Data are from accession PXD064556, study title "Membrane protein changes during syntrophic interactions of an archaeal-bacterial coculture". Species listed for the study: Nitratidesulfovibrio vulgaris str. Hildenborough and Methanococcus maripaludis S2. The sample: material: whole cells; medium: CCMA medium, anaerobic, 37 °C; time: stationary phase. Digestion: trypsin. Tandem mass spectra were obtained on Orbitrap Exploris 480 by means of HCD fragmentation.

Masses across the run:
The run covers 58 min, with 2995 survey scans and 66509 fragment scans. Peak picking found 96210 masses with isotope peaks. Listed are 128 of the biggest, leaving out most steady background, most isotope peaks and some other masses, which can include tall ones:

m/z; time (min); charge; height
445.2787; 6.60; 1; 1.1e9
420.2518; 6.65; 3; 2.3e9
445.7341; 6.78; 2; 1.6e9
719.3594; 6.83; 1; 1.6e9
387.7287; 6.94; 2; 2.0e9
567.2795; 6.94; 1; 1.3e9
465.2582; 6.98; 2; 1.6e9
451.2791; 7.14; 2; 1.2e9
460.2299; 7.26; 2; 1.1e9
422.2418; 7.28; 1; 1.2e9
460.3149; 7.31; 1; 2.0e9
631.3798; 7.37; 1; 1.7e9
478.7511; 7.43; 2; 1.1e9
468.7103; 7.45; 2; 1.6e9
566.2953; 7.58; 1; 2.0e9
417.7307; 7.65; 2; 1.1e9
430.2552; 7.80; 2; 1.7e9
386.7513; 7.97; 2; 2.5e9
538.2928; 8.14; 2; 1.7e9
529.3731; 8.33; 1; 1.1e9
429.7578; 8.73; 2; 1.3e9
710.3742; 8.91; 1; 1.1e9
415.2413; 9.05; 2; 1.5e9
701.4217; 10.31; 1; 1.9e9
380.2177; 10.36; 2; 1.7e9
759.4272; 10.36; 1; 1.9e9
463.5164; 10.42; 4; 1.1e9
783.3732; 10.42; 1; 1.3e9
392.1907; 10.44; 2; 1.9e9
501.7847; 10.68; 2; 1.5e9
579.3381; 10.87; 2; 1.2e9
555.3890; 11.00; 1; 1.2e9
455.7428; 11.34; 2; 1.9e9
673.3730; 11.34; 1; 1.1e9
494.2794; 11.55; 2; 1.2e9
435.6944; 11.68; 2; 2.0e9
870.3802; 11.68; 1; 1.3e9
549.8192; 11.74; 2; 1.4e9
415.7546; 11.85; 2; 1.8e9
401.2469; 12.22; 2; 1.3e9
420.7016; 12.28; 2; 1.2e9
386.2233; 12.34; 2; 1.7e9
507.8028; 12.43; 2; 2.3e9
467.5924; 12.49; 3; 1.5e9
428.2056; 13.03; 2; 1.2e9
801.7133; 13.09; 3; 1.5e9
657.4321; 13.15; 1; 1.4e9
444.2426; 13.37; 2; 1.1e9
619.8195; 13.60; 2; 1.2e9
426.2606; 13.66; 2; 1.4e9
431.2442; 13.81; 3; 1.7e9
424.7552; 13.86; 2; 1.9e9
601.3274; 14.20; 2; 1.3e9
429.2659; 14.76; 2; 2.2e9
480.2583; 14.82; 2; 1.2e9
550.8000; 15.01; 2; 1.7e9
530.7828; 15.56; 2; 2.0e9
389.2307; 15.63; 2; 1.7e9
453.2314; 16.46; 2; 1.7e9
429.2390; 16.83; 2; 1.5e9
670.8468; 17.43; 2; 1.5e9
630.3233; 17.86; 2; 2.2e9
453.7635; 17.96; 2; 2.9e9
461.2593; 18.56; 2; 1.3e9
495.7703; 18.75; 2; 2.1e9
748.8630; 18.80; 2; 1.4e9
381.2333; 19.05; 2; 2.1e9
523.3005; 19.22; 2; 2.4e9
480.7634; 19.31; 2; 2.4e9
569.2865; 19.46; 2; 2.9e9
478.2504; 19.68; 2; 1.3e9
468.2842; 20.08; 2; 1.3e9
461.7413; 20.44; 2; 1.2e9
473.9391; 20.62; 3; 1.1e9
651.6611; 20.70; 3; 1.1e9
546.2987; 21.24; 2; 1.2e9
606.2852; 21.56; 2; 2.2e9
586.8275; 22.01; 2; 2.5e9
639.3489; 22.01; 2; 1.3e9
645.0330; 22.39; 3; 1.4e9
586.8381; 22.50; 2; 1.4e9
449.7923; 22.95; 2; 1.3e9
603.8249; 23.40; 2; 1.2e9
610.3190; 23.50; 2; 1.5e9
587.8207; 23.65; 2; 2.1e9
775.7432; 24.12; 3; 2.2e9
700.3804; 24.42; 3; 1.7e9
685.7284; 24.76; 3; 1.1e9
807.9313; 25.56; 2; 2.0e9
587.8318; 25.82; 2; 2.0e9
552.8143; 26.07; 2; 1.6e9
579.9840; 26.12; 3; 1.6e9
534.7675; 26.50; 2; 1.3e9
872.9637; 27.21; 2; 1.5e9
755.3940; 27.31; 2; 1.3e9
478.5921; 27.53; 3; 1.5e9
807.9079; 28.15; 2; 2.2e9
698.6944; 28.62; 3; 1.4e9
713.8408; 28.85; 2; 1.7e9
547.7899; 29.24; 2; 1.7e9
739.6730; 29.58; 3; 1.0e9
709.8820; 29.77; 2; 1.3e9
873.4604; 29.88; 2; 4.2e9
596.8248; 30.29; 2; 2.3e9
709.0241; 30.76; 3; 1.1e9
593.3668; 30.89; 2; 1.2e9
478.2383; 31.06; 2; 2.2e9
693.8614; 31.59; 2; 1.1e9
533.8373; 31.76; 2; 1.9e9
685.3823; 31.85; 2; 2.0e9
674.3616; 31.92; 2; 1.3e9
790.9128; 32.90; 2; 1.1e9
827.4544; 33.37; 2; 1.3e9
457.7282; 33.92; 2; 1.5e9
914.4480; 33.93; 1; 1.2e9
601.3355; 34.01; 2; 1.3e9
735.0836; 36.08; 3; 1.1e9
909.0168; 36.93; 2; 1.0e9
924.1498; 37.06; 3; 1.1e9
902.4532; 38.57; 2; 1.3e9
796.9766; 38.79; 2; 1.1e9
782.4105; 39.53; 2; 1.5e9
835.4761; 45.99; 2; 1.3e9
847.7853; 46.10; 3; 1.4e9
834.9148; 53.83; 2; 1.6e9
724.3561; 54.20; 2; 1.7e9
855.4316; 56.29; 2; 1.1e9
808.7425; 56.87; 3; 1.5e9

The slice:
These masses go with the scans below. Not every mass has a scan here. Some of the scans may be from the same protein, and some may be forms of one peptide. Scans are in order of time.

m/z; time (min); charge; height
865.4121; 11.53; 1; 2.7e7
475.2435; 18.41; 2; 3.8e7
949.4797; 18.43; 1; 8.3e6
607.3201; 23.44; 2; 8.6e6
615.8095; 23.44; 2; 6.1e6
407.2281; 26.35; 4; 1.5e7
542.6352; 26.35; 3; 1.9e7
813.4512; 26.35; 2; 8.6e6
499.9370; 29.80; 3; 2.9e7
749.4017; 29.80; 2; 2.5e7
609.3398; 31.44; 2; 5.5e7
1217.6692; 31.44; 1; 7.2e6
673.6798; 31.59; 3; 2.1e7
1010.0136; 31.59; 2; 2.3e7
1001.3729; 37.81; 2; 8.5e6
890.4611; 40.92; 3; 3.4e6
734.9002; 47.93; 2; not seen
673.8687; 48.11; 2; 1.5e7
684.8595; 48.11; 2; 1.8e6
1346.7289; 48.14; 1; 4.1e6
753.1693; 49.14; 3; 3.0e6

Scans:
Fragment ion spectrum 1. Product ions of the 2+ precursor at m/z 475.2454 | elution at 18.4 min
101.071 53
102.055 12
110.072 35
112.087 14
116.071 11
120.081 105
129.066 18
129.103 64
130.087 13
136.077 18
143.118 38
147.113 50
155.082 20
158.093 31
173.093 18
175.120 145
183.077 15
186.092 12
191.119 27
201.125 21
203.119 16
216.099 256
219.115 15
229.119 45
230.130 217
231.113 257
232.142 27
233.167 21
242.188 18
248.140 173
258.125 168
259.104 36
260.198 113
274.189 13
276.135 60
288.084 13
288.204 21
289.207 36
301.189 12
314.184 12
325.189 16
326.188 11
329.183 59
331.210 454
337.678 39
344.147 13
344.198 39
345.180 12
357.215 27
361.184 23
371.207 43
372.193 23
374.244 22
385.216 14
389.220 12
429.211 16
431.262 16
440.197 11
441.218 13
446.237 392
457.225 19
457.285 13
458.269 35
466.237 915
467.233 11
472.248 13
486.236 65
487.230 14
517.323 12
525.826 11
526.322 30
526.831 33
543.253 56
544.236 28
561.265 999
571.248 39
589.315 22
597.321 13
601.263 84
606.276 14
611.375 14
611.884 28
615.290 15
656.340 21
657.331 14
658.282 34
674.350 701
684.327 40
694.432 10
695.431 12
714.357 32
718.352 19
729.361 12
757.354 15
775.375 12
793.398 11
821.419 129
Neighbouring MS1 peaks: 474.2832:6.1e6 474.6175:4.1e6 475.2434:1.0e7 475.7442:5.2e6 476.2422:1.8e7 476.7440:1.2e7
Best hit: QFIDDGVR
Confidence: very strong, 99%
Next best: none close
Source protein: Probable cytosol aminopeptidase (pepA, Q72F03, Nitratidesulfovibrio vulgaris)
Interpreted peaks:
- y5, 561.265
- prec-H2O^2, 466.237
- y6, 674.350
- y3, 331.210
- y4, 446.237
- a2, 248.140
- b2-H2O, 258.125
- y1, 175.120
- y7, 821.419
- Imm-F, 120.081
- b5-H2O, 601.263
- b4-H2O, 486.236
- b2, 276.135
- y5-H2O, 543.253
- a1, 101.071
- internal-ID, 229.119
- b3-H2O, 371.207
- y6^2, 337.678
- b6-H2O, 658.282
- y1-NH3, 158.093
- y5-NH3, 544.236
- b3-NH3, 372.193
- internal-ID-CO, 201.125
- y6-H2O, 656.340
- y4-NH3, 429.211
- b7-H2O, 757.354
- Imm-R-NH3, 112.087
- internal-DDG, 288.084
- internal-IDD, 344.147
- y2, 274.189
- y3-NH3, 314.184
- b3, 389.220

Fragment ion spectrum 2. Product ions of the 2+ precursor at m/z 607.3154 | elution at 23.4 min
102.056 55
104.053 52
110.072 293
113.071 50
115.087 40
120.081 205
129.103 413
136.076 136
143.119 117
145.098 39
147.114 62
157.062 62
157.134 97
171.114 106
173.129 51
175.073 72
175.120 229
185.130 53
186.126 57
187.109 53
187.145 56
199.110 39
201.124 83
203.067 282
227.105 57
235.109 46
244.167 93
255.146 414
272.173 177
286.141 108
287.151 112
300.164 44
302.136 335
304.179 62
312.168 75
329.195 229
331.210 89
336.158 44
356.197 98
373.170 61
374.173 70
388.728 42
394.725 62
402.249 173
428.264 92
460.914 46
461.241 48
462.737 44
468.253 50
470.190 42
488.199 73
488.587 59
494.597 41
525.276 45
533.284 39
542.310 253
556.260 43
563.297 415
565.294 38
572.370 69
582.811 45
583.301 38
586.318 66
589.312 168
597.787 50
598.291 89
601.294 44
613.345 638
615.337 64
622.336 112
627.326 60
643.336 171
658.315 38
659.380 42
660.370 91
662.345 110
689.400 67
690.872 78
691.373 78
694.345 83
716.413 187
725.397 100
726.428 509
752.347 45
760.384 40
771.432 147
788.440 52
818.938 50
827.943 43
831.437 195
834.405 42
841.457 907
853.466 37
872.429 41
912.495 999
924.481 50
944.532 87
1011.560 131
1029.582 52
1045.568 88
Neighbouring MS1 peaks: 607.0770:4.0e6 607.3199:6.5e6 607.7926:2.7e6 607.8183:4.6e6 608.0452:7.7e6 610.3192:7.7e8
Best hit: SDVADLANVGPR
Confidence: very strong, 99%
Next best: none close
Source protein: Probable cytosol aminopeptidase (pepA, Q72F03, Nitratidesulfovibrio vulgaris)
Interpreted peaks:
- y9, 912.495
- y8, 841.457
- y6, 613.345
- y7, 726.428
- y2-NH3, 255.146
- b3, 302.136
- b2, 203.067
- y5, 542.310
- y1, 175.120
- y3, 329.195
- y2, 272.173
- y10, 1011.560
- internal-VA-CO, 143.119
- internal-DVA, 286.141
- internal-VA, 171.114
- internal-LA-CO, 157.134
- y4, 428.264
- y3-NH3, 312.168
- b5, 488.199
- a2, 175.073
- b4, 373.170
- internal-LA, 185.130
- y5-NH3, 525.276
- b5-H2O, 470.190

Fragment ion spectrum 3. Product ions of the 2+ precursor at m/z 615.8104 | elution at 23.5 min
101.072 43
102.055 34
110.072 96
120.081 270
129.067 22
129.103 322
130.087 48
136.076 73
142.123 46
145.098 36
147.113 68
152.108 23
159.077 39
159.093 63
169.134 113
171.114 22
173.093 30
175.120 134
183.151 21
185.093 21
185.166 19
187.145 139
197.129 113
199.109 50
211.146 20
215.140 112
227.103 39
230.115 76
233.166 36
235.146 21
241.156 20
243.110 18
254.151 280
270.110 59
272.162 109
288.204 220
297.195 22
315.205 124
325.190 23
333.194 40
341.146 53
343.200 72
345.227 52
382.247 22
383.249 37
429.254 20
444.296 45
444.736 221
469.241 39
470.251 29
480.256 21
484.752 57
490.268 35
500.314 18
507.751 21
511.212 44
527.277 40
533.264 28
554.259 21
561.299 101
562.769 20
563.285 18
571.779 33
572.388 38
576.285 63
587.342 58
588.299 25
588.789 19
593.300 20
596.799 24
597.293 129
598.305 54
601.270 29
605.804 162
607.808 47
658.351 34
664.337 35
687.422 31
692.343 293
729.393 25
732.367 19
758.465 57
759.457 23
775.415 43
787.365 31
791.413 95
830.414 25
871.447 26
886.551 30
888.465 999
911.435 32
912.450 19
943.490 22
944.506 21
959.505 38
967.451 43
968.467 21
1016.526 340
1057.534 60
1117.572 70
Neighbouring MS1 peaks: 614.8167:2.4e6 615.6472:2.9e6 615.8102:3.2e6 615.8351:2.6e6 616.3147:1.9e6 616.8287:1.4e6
Best hit: no reliable match
Seems to contain ions of: LTGAPVMASDLR, 2+, precursor 615.83. Ions: y1 175.120, b2 215.140, b3 272.162, y2 288.204, b4 343.200, y5 561.299, y6 692.343, y7 791.413, y8 888.465, y10 1016.526, y11 1117.572

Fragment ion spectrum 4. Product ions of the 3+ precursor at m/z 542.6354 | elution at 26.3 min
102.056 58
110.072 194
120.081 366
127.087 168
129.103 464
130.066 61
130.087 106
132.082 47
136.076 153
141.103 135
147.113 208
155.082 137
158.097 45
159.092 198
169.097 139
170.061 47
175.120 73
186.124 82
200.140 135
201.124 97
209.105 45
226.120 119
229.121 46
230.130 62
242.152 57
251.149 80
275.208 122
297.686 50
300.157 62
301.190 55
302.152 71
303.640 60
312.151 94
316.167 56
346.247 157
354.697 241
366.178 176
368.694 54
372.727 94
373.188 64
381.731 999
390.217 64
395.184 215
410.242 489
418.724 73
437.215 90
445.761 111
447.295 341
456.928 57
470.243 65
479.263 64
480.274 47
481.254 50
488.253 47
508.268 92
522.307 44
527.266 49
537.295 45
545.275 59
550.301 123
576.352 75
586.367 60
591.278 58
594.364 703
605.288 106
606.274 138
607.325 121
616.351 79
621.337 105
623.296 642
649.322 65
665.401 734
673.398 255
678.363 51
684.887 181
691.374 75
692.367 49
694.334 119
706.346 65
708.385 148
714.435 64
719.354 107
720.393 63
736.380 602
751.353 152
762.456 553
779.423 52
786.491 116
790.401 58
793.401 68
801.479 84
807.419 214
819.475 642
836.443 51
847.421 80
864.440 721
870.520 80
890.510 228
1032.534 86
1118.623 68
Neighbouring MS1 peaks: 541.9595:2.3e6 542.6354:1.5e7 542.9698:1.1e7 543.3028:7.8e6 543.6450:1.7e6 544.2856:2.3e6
Best hit: WAHLDIAGPAFTAKK
Confidence: very strong, 99%
Next best: none close
Source protein: Probable cytosol aminopeptidase (pepA, Q72F03, Nitratidesulfovibrio vulgaris)
Interpreted peaks:
- y7^2, 381.731
- y6, 665.401
- b8, 864.440
- y5, 594.364
- y8, 819.475
- b5, 623.296
- b6, 736.380
- y7, 762.456
- y8^2, 410.242
- y1-H2O, 129.103
- Imm-F, 120.081
- y4, 447.295
- y9, 890.510
- b3, 395.184
- b7, 807.419
- y1, 147.113
- Imm-W, 159.092
- Imm-H, 110.072
- y13^2, 684.887
- internal-HLD, 366.178
- internal-GP-CO, 127.087
- y3, 346.247
- a6, 708.385
- internal-PA, 169.097
- internal-GP, 155.082
- internal-AK, 200.140
- internal-PA-CO, 141.103
- y2, 275.208
- internal-AGP, 226.120
- y9^2, 445.761
- b5-H2O, 605.288
- y1-NH3, 130.087
- internal-LD-CO, 201.124
- y7-H2O^2, 372.727
- b5^2, 312.151
- b4, 508.268
- internal-AHLD, 437.215
- b10, 1032.534
- internal-HL, 251.149
- internal-PAFTAK, 616.351
- y5-H2O, 576.352
- y11, 1118.623
- internal-HLDI, 479.263
- internal-GPAF, 373.188
- a2, 230.130
- internal-DIA, 300.157
- internal-IAG, 242.152
- y13^3, 456.928
- internal-PAF, 316.167
- internal-TAK, 301.190
- b6^2, 368.694
- a7, 779.423
- a8, 836.443
- b9^2, 481.254
- y5^2, 297.686
- internal-PAFTA, 488.253
- a4, 480.274
- internal-LD, 229.121
- internal-AH, 209.105

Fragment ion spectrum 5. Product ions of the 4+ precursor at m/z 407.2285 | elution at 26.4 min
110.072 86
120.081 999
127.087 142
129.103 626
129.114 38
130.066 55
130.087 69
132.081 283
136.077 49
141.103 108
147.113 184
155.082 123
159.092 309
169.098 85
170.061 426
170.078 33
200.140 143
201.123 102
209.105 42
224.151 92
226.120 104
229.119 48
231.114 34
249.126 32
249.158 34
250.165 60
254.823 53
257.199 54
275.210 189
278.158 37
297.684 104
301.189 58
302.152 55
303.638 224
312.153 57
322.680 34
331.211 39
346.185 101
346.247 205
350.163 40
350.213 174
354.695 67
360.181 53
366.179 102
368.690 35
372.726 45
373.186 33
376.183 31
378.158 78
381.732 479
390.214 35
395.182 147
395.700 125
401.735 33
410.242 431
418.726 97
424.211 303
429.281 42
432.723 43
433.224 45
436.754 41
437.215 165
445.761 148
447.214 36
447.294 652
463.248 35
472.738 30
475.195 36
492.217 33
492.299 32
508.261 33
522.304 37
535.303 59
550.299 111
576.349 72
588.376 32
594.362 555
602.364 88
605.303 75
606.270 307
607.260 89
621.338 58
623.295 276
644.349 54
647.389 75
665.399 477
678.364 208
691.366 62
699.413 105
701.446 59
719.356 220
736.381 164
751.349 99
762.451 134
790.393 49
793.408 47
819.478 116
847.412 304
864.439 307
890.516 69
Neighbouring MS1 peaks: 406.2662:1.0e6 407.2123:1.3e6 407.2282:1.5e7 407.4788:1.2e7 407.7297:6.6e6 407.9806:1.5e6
The same neutral mass as scan 4, in a different charge state and at about the same time. Recurring here: scan 4's y5^2, y6, y7, y7^2, y8, y8^2, y9 and y9^2.
Best hit: WAHLDIAGPAFTAKK
Confidence: very strong, 99%
Next best: none close
Source protein: Probable cytosol aminopeptidase (pepA, Q72F03, Nitratidesulfovibrio vulgaris)
Interpreted peaks:
- Imm-F, 120.081
- y4, 447.294
- y1-H2O, 129.103
- y5, 594.362
- y7^2, 381.732
- y6, 665.399
- y8^2, 410.242
- Imm-W, 159.092
- b8, 864.439
- b5, 623.295
- y3, 346.247
- y2, 275.210
- y1, 147.113
- internal-AHLD, 437.215
- b6, 736.381
- y9^2, 445.761
- b3, 395.182
- internal-AK, 200.140
- internal-GP-CO, 127.087
- y7, 762.451
- internal-GP, 155.082
- y8, 819.478
- internal-PA-CO, 141.103
- internal-AGP, 226.120
- y5^2, 297.684
- internal-HLD, 366.179
- internal-LD-CO, 201.123
- y4^2, 224.151
- Imm-H, 110.072
- internal-PA, 169.098
- y6-H2O, 647.389
- y5-H2O, 576.349
- y1-NH3, 130.087
- y9, 890.516
- internal-TAK, 301.189
- b5^2, 312.153
- y2-H2O, 257.199
- y7^3, 254.823
- internal-LD, 229.119
- b8^2 iso1, 433.224
- y7-H2O^2, 372.726
- b8^2, 432.723
- internal-AH, 209.105
- y4-H2O, 429.281
- y9-H2O^2, 436.754
- b6^2, 368.690
- internal-FT-H2O, 231.114
- internal-GPAF, 373.186
- b4, 508.261
- internal-FT, 249.126

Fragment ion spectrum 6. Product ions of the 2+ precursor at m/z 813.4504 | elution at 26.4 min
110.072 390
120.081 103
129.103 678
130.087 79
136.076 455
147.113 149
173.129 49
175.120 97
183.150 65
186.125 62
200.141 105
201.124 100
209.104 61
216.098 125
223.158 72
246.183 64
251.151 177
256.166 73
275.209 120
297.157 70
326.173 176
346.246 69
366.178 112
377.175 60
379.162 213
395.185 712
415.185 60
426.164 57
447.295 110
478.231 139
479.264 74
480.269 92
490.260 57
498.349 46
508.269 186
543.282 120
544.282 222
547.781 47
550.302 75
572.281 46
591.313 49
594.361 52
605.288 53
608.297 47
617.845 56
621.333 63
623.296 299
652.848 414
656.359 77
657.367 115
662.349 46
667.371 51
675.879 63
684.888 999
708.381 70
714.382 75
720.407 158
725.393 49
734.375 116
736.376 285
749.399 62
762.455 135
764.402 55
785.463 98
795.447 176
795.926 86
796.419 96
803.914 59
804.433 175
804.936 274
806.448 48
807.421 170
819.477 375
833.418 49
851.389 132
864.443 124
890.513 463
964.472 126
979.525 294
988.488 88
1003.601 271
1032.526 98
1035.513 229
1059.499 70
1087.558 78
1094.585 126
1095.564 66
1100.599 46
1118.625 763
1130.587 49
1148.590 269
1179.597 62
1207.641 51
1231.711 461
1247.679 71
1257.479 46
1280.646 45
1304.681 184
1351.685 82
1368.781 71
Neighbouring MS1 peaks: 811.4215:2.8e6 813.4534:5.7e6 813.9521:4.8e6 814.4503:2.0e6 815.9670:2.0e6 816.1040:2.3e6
The same neutral mass as scan 5, in a different charge state and at about the same time. Shared peaks include that scan's y1, y2, y3, y4, y5, y7, y8 and y9.
Best hit: WAHLDIAGPAFTAKK
Confidence: very strong, 99%
Next best: none close
Source protein: Probable cytosol aminopeptidase (pepA, Q72F03, Nitratidesulfovibrio vulgaris)
Interpreted peaks:
- y13^2, 684.888
- y11, 1118.625
- b3, 395.185
- y1-H2O, 129.103
- y9, 890.513
- y12, 1231.711
- Imm-H, 110.072
- y8, 819.477
- b5, 623.296
- b6, 736.376
- prec-NH3^2, 804.936
- y10, 1003.601
- b4, 508.269
- internal-HL, 251.151
- b7, 807.421
- y14^2, 720.407
- y1, 147.113
- y7, 762.455
- b8, 864.443
- y2, 275.209
- internal-HLD, 366.178
- y4, 447.295
- internal-AK, 200.141
- Imm-F, 120.081
- b10, 1032.526
- b13, 1351.685
- y1-NH3, 130.087
- internal-HLDI, 479.264
- internal-HL-CO, 223.158
- y13, 1368.781
- internal-AGPA, 297.157
- a6, 708.381
- y3, 346.246
- y13-H2O^2, 675.879
- b11, 1179.597
- internal-AH, 209.104
- b3-H2O, 377.175
- b4-H2O, 490.260
- b5-H2O, 605.288
- y5, 594.361
- b12, 1280.646

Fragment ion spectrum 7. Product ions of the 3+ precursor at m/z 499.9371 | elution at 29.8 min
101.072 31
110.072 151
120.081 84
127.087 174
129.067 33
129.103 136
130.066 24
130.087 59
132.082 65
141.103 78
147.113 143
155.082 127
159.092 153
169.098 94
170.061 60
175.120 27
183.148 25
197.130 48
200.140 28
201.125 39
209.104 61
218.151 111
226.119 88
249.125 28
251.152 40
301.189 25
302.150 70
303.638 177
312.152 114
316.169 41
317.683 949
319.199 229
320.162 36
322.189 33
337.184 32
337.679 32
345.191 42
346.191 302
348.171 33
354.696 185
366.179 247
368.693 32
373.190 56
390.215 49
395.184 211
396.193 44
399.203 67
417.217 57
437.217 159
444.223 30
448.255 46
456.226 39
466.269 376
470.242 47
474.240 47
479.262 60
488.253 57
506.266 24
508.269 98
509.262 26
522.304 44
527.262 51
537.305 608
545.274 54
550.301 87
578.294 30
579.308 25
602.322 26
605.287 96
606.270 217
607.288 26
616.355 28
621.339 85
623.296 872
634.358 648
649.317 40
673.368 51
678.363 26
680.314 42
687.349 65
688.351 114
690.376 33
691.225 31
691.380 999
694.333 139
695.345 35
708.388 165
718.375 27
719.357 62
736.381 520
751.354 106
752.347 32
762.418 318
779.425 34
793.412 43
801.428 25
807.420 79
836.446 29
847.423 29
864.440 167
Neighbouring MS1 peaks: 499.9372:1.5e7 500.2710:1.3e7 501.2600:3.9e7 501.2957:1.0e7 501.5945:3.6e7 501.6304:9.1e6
Relative to scan 4, the neutral mass is about 128.09 Da lighter. Recurring here: that scan's b4, b5, b5^2, b6, b6^2, b7, b8 and y1. Shifted by that mass: scan 4's y3 to 218.151 (y2 here), y4 to 319.199 (y3 here), y5 to 466.269 (y4 here), y6 to 537.305 (y5 here), y7 to 634.358 (y6 here).
Best hit: WAHLDIAGPAFTAK
Confidence: very strong, 99%
Next best: none close
Source protein: Probable cytosol aminopeptidase (pepA, Q72F03, Nitratidesulfovibrio vulgaris)
Interpreted peaks:
- y7, 691.380
- y6^2, 317.683
- b5, 623.296
- y6, 634.358
- y5, 537.305
- b6, 736.381
- y4, 466.269
- y8, 762.418
- y7^2, 346.191
- internal-HLD, 366.179
- y3, 319.199
- b3, 395.184
- internal-GP-CO, 127.087
- b8, 864.440
- a6, 708.388
- internal-AHLD, 437.217
- Imm-W, 159.092
- Imm-H, 110.072
- y1, 147.113
- y1-H2O, 129.103
- internal-GP, 155.082
- b5^2, 312.152
- y2, 218.151
- b4, 508.269
- b5-H2O, 605.287
- internal-PA, 169.098
- internal-AGP, 226.119
- Imm-F, 120.081
- b7, 807.420
- internal-PA-CO, 141.103
- internal-AFT-H2O, 302.150
- internal-AH, 209.104
- internal-HLDI, 479.262
- y1-NH3, 130.087
- internal-PAFTA, 488.253
- internal-PAFT, 417.217
- internal-GPAF, 373.190
- y7-H2O, 673.368
- y4-H2O, 448.255
- internal-PAF, 316.169
- internal-HL, 251.152
- y2-NH3, 201.125
- internal-AFT, 320.162
- a7, 779.425
- internal-AG, 129.067
- internal-AHL, 322.189
- y7-NH3^2, 337.679
- b6^2, 368.693
- internal-AG-CO, 101.072
- a8, 836.446
- y2-H2O, 200.140
- internal-FT, 249.125
- b6-H2O, 718.375
- y3-H2O, 301.189

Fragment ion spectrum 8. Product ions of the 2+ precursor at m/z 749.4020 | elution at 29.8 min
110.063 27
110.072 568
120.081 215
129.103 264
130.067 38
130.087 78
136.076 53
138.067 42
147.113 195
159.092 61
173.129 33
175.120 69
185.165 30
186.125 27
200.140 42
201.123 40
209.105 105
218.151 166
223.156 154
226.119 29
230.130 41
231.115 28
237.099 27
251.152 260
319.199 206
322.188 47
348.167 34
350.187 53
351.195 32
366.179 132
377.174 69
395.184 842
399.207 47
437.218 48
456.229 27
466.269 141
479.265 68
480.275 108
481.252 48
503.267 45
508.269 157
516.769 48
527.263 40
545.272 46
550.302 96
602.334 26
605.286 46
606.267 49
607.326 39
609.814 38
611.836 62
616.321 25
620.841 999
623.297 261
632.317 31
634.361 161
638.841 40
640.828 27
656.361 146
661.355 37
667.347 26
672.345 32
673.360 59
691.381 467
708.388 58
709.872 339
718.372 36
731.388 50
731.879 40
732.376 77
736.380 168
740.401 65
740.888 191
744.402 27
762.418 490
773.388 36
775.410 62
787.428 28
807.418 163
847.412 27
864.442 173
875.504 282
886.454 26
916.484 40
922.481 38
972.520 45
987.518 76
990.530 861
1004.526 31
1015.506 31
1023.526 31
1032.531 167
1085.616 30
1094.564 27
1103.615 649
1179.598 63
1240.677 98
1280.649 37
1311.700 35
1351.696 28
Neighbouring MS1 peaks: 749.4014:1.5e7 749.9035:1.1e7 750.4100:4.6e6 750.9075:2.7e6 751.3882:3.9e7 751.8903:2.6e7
Same neutral mass as scan 7, at another charge and at about the same time. Shared peaks include scan 7's b8, y1, y2, y3, y4, y6, y7 and y8.
Best hit: WAHLDIAGPAFTAK
Confidence: very strong, 99%
Next best: none close
Source protein: Probable cytosol aminopeptidase (pepA, Q72F03, Nitratidesulfovibrio vulgaris)
Interpreted peaks:
- y12^2, 620.841
- y10, 990.530
- b3, 395.184
- y11, 1103.615
- Imm-H, 110.072
- y8, 762.418
- y7, 691.381
- y9, 875.504
- y1-H2O, 129.103
- b5, 623.297
- internal-HL, 251.152
- Imm-F, 120.081
- y3, 319.199
- y1, 147.113
- prec-NH3^2, 740.888
- b8, 864.442
- b6, 736.380
- b10, 1032.531
- y2, 218.151
- b7, 807.418
- y6, 634.361
- b4, 508.269
- internal-HL-CO, 223.156
- y13^2, 656.361
- y4, 466.269
- internal-HLD, 366.179
- a4, 480.275
- internal-AH, 209.105
- y12, 1240.677
- y1-NH3, 130.087
- b3-H2O, 377.174
- internal-HLDI, 479.265
- prec-H2O^2, 740.401
- b11, 1179.598
- y12-H2O^2, 611.836
- Imm-W, 159.092
- a6, 708.388
- b10^2, 516.769
- internal-AHLD, 437.218
- b9^2, 481.252
- internal-AHL, 322.188
- b5-H2O, 605.286
- y10-H2O, 972.520
- y2-H2O, 200.140
- a2, 230.130
- y2-NH3, 201.123
- b12, 1280.649
- b6-H2O, 718.372
- y13, 1311.700
- internal-AGP, 226.119
- b13, 1351.696
- y8-H2O, 744.402
- b12^2, 640.828
- b13-H2O^2, 667.347

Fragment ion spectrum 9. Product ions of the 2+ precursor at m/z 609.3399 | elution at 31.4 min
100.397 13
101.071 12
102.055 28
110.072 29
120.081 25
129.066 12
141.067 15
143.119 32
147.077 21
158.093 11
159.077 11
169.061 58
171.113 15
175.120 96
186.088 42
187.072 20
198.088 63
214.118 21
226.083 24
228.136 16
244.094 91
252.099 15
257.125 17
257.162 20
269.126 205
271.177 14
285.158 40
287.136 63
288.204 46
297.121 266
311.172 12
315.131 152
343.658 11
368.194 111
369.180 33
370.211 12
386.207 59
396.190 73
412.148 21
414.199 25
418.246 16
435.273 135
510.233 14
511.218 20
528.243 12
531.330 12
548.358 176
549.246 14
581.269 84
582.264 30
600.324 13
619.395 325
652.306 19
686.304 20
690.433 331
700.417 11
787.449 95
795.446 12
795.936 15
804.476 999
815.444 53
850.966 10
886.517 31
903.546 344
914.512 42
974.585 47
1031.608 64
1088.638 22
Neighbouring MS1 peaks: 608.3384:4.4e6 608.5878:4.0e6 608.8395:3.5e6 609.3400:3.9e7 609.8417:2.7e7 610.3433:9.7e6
Best hit: EGGAVNAALFLR
Confidence: very strong, 99%
Next best: none close
Source protein: Probable cytosol aminopeptidase (pepA, Q72F03, Nitratidesulfovibrio vulgaris)
Interpreted peaks:
- y7, 804.476
- y8, 903.546
- y6, 690.433
- y5, 619.395
- b4-H2O, 297.121
- y4, 548.358
- b4, 315.131
- y3, 435.273
- y1, 175.120
- y7-NH3, 787.449
- b3, 244.094
- b7-H2O, 581.269
- b5-H2O, 396.190
- y10, 1031.608
- a4, 287.136
- a5, 386.207
- b2-H2O, 169.061
- y9, 974.585
- y2, 288.204
- internal-NA, 186.088
- internal-AVN, 285.158
- internal-AV-CO, 143.119
- y8-NH3, 886.517
- a1, 102.055
- b5, 414.199
- Imm-F, 120.081
- b3-H2O, 226.083
- internal-VN, 214.118
- b2, 187.072
- b6-NH3, 511.218
- b8-H2O, 652.306
- internal-NAA, 257.125
- internal-GAV, 228.136
- y3-NH3, 418.246
- internal-AV, 171.113
- y2-NH3, 271.177
- b6-H2O, 510.233
- internal-GA-CO, 101.071
- internal-NAAL, 370.211
- internal-GA, 129.066
- y4-NH3, 531.330
- b6, 528.243
- y1-NH3, 158.093
- a2, 159.077

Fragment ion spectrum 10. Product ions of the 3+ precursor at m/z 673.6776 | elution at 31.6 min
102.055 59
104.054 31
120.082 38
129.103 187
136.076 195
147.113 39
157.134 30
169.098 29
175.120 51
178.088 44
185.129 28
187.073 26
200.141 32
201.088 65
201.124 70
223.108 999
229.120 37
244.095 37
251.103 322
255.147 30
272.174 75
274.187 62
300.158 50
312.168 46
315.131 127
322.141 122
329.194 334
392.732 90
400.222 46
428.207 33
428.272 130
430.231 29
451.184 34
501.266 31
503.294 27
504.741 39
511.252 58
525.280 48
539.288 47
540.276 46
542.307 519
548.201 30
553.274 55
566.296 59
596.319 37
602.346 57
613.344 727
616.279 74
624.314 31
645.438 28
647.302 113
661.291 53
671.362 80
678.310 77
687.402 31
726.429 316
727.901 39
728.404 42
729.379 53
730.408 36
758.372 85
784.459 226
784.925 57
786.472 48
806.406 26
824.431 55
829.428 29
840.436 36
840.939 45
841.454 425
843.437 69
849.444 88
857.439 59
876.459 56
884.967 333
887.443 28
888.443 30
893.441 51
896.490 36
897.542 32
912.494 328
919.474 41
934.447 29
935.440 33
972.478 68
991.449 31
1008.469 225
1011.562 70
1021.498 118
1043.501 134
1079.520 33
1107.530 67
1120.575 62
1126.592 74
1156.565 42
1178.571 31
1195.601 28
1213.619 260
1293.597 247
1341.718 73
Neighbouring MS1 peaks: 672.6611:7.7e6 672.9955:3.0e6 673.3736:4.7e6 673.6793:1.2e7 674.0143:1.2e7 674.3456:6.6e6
Relative to scan 2, the neutral mass is about 805.39 Da heavier. Shared peaks include scan 2's y2, y3, y5, y6, y7, y8, y9 and y10. Moved by the same mass: scan 2's b2 to 1008.469 (b9 here), b3 to 1107.530 (b10 here), b4 to 1178.571 (b11 here), b5 to 1293.597 (b12 here).
Best hit: SYAENLKSDVADLANVGPR
Confidence: very strong, 99%
Next best: none close
Source protein: Probable cytosol aminopeptidase (pepA, Q72F03, Nitratidesulfovibrio vulgaris)
Interpreted peaks:
- a2, 223.108
- y6, 613.344
- y5, 542.307
- y8, 841.454
- y3, 329.194
- y17^2, 884.967
- y9, 912.494
- b2, 251.103
- y7, 726.429
- y12, 1213.619
- b12, 1293.597
- b9, 1008.469
- Imm-Y, 136.076
- internal-AEN, 315.131
- b3, 322.141
- b12^2, 647.302
- y16^2, 849.444
- y13^2, 671.362
- b6, 678.310
- y2, 272.174
- y11, 1126.592
- y13, 1341.718
- internal-DL-CO, 201.124
- y10, 1011.562
- b10, 1107.530
- internal-AE, 201.088
- Imm-E, 102.055
- y15^2, 784.925
- y17-NH3^2, 876.459
- y8-NH3, 824.431
- b6-NH3, 661.291
- b8, 893.441
- y1, 175.120
- internal-ADL, 300.158
- y5-NH3, 525.280
- y3-NH3, 312.168
- y16-NH3^2, 840.939
- y14^2 iso1, 728.404
- y14^2, 727.901
- b9^2, 504.741
- internal-EN, 244.095
- internal-DL, 229.120
- y6-NH3, 596.319
- y16-H2O^2, 840.436
- b4, 451.184
- b9-NH3, 991.449
- b11, 1178.571
- b5-NH3, 548.201
- y2-NH3, 255.147
- internal-LA-CO, 157.134
- internal-KSDV, 430.231
- y12-H2O, 1195.601
- internal-LA, 185.129
- b7, 806.406
- internal-AD, 187.073
Apparently also in the isolation window: VLDHTPGTAEVLPAIADAVK, 3+, precursor 673.04. Ions: y1 147.113, b5 566.296, y7 687.402, y8 784.459, y9 897.542, b10 1021.498

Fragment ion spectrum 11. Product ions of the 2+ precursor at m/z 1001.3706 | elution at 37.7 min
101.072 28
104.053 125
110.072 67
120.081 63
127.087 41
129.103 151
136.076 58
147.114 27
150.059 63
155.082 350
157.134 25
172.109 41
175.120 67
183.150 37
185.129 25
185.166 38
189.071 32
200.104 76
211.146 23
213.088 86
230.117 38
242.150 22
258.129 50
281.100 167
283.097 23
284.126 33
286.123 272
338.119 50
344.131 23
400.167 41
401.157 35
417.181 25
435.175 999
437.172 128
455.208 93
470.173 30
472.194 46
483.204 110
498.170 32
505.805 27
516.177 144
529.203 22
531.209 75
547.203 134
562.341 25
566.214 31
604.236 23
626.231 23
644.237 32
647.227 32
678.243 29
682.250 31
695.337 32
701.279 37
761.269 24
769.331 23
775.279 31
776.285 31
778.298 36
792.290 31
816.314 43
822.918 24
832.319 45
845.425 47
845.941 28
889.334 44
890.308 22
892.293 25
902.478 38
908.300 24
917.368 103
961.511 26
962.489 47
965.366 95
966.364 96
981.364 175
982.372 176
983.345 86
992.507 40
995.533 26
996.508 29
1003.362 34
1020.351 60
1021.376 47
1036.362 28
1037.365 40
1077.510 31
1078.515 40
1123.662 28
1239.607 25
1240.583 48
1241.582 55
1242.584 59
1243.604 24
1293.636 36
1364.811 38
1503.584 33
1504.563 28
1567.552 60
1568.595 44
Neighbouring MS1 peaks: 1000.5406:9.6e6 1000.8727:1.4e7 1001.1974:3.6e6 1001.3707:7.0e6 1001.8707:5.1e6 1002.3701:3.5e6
Best hit: unknown

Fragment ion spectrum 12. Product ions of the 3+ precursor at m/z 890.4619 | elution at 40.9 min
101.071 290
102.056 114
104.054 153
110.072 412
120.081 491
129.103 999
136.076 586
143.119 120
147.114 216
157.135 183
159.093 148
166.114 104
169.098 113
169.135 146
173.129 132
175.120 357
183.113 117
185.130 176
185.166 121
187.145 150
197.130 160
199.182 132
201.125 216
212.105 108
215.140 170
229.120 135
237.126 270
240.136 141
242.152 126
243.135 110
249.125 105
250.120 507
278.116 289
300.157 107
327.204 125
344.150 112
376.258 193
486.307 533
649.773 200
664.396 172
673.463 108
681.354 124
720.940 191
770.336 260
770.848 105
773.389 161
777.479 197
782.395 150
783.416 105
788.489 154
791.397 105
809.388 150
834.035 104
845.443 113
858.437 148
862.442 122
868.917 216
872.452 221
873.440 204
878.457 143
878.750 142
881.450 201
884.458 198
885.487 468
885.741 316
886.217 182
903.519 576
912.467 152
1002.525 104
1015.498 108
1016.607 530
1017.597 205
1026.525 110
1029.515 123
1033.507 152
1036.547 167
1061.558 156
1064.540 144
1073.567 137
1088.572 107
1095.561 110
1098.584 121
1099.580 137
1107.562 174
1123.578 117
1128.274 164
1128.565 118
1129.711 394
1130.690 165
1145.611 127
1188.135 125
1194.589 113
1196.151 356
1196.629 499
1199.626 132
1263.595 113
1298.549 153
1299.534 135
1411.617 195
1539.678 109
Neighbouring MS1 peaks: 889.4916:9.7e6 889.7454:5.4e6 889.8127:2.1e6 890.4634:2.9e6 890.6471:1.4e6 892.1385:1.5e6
Best hit: NYTNEFRDEELQLIDDLAITKK via the M+1 peak
Confidence: very strong, 99%
Next best: none close
Source protein: HEPN domain-containing protein (MMP0531, Q6LZU2, Methanococcus maripaludis)
Interpreted peaks:
- y1-H2O, 129.103
- Imm-Y, 136.076
- y8, 903.519
- y9, 1016.607
- a2, 250.120
- Imm-F, 120.081
- y20^2, 1196.151
- Imm-Q, 101.071
- b2, 278.116
- b12^2, 770.336
- y1, 147.114
- b10^2, 649.773
- prec-NH3^3, 884.458
- b11, 1411.617
- y3, 376.258
- y7, 788.489
- b10, 1298.549
- y19^2, 1145.611
- Imm-E, 102.056
- internal-IDD, 344.150
- b12, 1539.678
- y6, 673.463
- y18^2, 1088.572
- internal-DLA, 300.157

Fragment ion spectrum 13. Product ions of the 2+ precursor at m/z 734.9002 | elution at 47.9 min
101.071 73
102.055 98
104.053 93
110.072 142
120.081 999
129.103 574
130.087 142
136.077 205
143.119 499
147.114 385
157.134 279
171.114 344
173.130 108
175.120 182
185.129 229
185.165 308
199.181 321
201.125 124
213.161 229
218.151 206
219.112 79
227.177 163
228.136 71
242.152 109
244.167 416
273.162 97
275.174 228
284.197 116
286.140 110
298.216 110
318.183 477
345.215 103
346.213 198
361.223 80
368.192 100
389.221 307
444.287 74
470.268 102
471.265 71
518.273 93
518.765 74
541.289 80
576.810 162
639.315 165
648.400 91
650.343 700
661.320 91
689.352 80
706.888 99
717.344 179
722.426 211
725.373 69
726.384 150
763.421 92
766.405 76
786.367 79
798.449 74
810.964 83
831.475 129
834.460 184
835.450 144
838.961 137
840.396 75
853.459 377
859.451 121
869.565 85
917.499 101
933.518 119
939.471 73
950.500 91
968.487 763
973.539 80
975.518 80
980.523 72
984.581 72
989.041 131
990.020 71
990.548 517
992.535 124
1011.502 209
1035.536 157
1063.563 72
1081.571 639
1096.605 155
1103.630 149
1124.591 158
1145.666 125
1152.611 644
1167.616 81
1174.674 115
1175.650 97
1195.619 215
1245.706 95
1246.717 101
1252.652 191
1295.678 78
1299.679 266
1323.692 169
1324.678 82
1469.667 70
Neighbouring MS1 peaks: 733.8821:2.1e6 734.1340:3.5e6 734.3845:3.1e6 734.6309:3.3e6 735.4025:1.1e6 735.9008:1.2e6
Best hit: not identified

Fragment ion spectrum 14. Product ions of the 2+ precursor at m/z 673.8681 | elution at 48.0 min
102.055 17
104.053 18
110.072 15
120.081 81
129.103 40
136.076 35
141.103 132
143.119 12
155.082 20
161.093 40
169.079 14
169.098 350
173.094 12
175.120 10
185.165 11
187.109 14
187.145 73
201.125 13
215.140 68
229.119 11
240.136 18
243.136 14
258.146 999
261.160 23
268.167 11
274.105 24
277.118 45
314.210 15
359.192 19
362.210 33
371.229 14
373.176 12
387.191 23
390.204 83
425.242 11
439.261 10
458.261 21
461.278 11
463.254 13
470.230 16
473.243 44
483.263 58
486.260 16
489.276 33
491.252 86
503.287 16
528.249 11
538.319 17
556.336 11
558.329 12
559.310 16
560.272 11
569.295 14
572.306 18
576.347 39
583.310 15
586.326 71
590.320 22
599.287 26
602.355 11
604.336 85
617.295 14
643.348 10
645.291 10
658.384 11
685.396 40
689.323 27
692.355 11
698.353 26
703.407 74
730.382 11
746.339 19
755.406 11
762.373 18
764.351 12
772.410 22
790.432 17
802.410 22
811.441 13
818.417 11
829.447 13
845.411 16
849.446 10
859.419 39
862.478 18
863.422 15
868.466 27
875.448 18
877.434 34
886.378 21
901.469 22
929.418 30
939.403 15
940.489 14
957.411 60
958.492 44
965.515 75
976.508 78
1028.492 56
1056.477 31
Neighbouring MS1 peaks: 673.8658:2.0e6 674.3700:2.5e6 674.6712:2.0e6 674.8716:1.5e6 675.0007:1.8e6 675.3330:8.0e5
Best hit: TLFELVSEGIPAA
Confidence: very strong, 99%
Next best: none close
Source protein: Probable cytosol aminopeptidase (pepA, Q72F03, Nitratidesulfovibrio vulgaris)
Interpreted peaks:
- y3, 258.146
- internal-PA, 169.098
- internal-PA-CO, 141.103
- b4, 491.252
- b5, 604.336
- internal-LFE, 390.204
- Imm-F, 120.081
- b9, 976.508
- b6, 703.407
- a2, 187.145
- b5-H2O, 586.326
- b2, 215.140
- internal-FE, 277.118
- b4-H2O, 473.243
- b9-H2O, 958.492
- b6-H2O, 685.396
- y2, 161.093
- internal-FELV, 489.276
- b3, 362.210
- internal-SEG, 274.105
- internal-LF, 261.160
- internal-SEGI, 387.191
- b8-H2O, 901.469
- y3-H2O, 240.136
- b7, 790.432
- Imm-E, 102.055
- internal-LFEL, 503.287
- internal-VS, 187.109
- y4, 371.229
- internal-EL, 243.136
- a4, 463.254
- internal-VSEG, 373.176
- internal-GIP, 268.167

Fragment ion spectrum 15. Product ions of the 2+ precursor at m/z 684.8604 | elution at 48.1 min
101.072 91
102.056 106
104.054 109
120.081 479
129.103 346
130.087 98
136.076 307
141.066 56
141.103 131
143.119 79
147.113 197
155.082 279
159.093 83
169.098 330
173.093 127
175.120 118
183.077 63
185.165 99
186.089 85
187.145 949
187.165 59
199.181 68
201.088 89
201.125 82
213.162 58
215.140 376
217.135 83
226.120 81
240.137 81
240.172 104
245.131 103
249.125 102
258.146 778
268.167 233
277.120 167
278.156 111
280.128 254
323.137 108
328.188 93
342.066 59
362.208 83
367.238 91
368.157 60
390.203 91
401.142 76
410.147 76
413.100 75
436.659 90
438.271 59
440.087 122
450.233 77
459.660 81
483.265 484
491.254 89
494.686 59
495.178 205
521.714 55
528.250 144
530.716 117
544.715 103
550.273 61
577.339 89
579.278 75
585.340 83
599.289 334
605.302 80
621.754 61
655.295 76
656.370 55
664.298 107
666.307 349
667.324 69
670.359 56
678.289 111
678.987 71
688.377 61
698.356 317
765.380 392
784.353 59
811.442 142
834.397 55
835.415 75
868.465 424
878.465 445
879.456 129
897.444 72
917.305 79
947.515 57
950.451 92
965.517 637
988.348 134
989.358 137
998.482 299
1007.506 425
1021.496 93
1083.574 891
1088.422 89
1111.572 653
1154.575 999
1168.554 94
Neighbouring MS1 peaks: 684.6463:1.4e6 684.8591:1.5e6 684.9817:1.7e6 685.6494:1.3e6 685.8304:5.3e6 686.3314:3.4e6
Relative to scan 14, the neutral mass is about 21.98 Da heavier. The peaks in common include that scan's b2, b3, b4 and y3. Moved by the same mass: that scan's b9 to 998.482.
Best hit: TLFELVSEGIPAA + a sodium ion in place of a proton (+21.982 Da) (site open)
Confidence: strong, 90%
Next best: none close
Source protein: Probable cytosol aminopeptidase (pepA, Q72F03, Nitratidesulfovibrio vulgaris)
Interpreted peaks:
- y11, 1154.575
- a2, 187.145
- a10, 1083.574
- y3, 258.146
- b10, 1111.572
- Imm-F, 120.081
- y9, 878.465
- y10, 1007.506
- y8, 765.380
- b2, 215.140
- y7, 666.307
- b9, 998.482
- internal-GIP, 268.167
- Imm-E, 102.056
- internal-LFE, 390.203
- b4, 491.254
- b3, 362.208
- y3-H2O, 240.137
- y6, 579.278

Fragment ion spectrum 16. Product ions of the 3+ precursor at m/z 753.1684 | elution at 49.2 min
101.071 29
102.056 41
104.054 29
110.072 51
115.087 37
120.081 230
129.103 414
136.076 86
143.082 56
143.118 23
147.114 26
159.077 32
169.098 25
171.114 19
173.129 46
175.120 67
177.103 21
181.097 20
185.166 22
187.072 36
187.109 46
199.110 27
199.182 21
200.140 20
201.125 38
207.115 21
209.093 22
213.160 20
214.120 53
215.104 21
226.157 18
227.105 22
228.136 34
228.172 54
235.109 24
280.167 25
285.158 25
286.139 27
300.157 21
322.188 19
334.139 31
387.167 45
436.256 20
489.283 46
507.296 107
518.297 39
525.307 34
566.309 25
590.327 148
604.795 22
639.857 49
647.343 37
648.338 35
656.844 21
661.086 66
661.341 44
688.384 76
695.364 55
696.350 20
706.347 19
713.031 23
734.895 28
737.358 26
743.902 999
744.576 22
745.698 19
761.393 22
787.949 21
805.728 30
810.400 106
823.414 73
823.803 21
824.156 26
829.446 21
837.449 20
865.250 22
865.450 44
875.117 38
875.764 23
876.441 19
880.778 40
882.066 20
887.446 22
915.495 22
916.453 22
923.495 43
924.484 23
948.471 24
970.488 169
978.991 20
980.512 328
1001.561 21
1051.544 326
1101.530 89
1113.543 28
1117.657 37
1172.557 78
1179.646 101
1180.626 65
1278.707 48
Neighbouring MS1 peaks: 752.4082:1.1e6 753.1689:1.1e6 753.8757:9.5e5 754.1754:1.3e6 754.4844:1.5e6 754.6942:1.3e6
Best hit: not identified
Seems to contain ions of: EGFAMFQEMLFR, 2+, precursor 753.36. Ions: y1 175.120, b2 187.072, y2 322.188, b3 334.139, y4 566.309, y6 823.414, y7 970.488, y9 1172.557

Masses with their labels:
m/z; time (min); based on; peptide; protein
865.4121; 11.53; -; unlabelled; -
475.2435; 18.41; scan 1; QFIDDGVR; pepA
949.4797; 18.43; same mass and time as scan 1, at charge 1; QFIDDGVR; pepA
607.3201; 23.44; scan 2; SDVADLANVGPR; pepA
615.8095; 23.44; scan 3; unlabelled; -
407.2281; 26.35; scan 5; WAHLDIAGPAFTAKK; pepA
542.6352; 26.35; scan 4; WAHLDIAGPAFTAKK; pepA
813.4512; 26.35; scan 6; WAHLDIAGPAFTAKK; pepA
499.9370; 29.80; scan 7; WAHLDIAGPAFTAK; pepA
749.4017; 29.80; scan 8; WAHLDIAGPAFTAK; pepA
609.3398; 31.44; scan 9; EGGAVNAALFLR; pepA
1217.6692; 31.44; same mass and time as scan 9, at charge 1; EGGAVNAALFLR; pepA
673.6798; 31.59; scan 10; SYAENLKSDVADLANVGPR; pepA
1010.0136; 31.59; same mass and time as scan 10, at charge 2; SYAENLKSDVADLANVGPR; pepA
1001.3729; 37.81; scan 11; unlabelled; -
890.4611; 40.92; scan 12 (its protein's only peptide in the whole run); NYTNEFRDEELQLIDDLAITKK via the M+1 peak; HEPN domain-containing protein (Q6LZU2) (rests on one peptide)
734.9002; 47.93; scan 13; unlabelled; -
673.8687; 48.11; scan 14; TLFELVSEGIPAA; pepA
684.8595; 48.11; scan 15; TLFELVSEGIPAA, carrying a sodium ion in place of a proton (+21.982 Da) at an undetermined site; pepA
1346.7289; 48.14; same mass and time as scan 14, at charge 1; TLFELVSEGIPAA; pepA
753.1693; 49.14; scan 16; unlabelled; -

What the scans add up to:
- Scans 1, 2, 4, 5, 6, 7, 8, 9, 10, 14 and 15: 7 peptides of Probable cytosol aminopeptidase (pepA, Q72F03, Nitratidesulfovibrio vulgaris). These scans cover residues 427-480 and 495-507 of its 507 residues.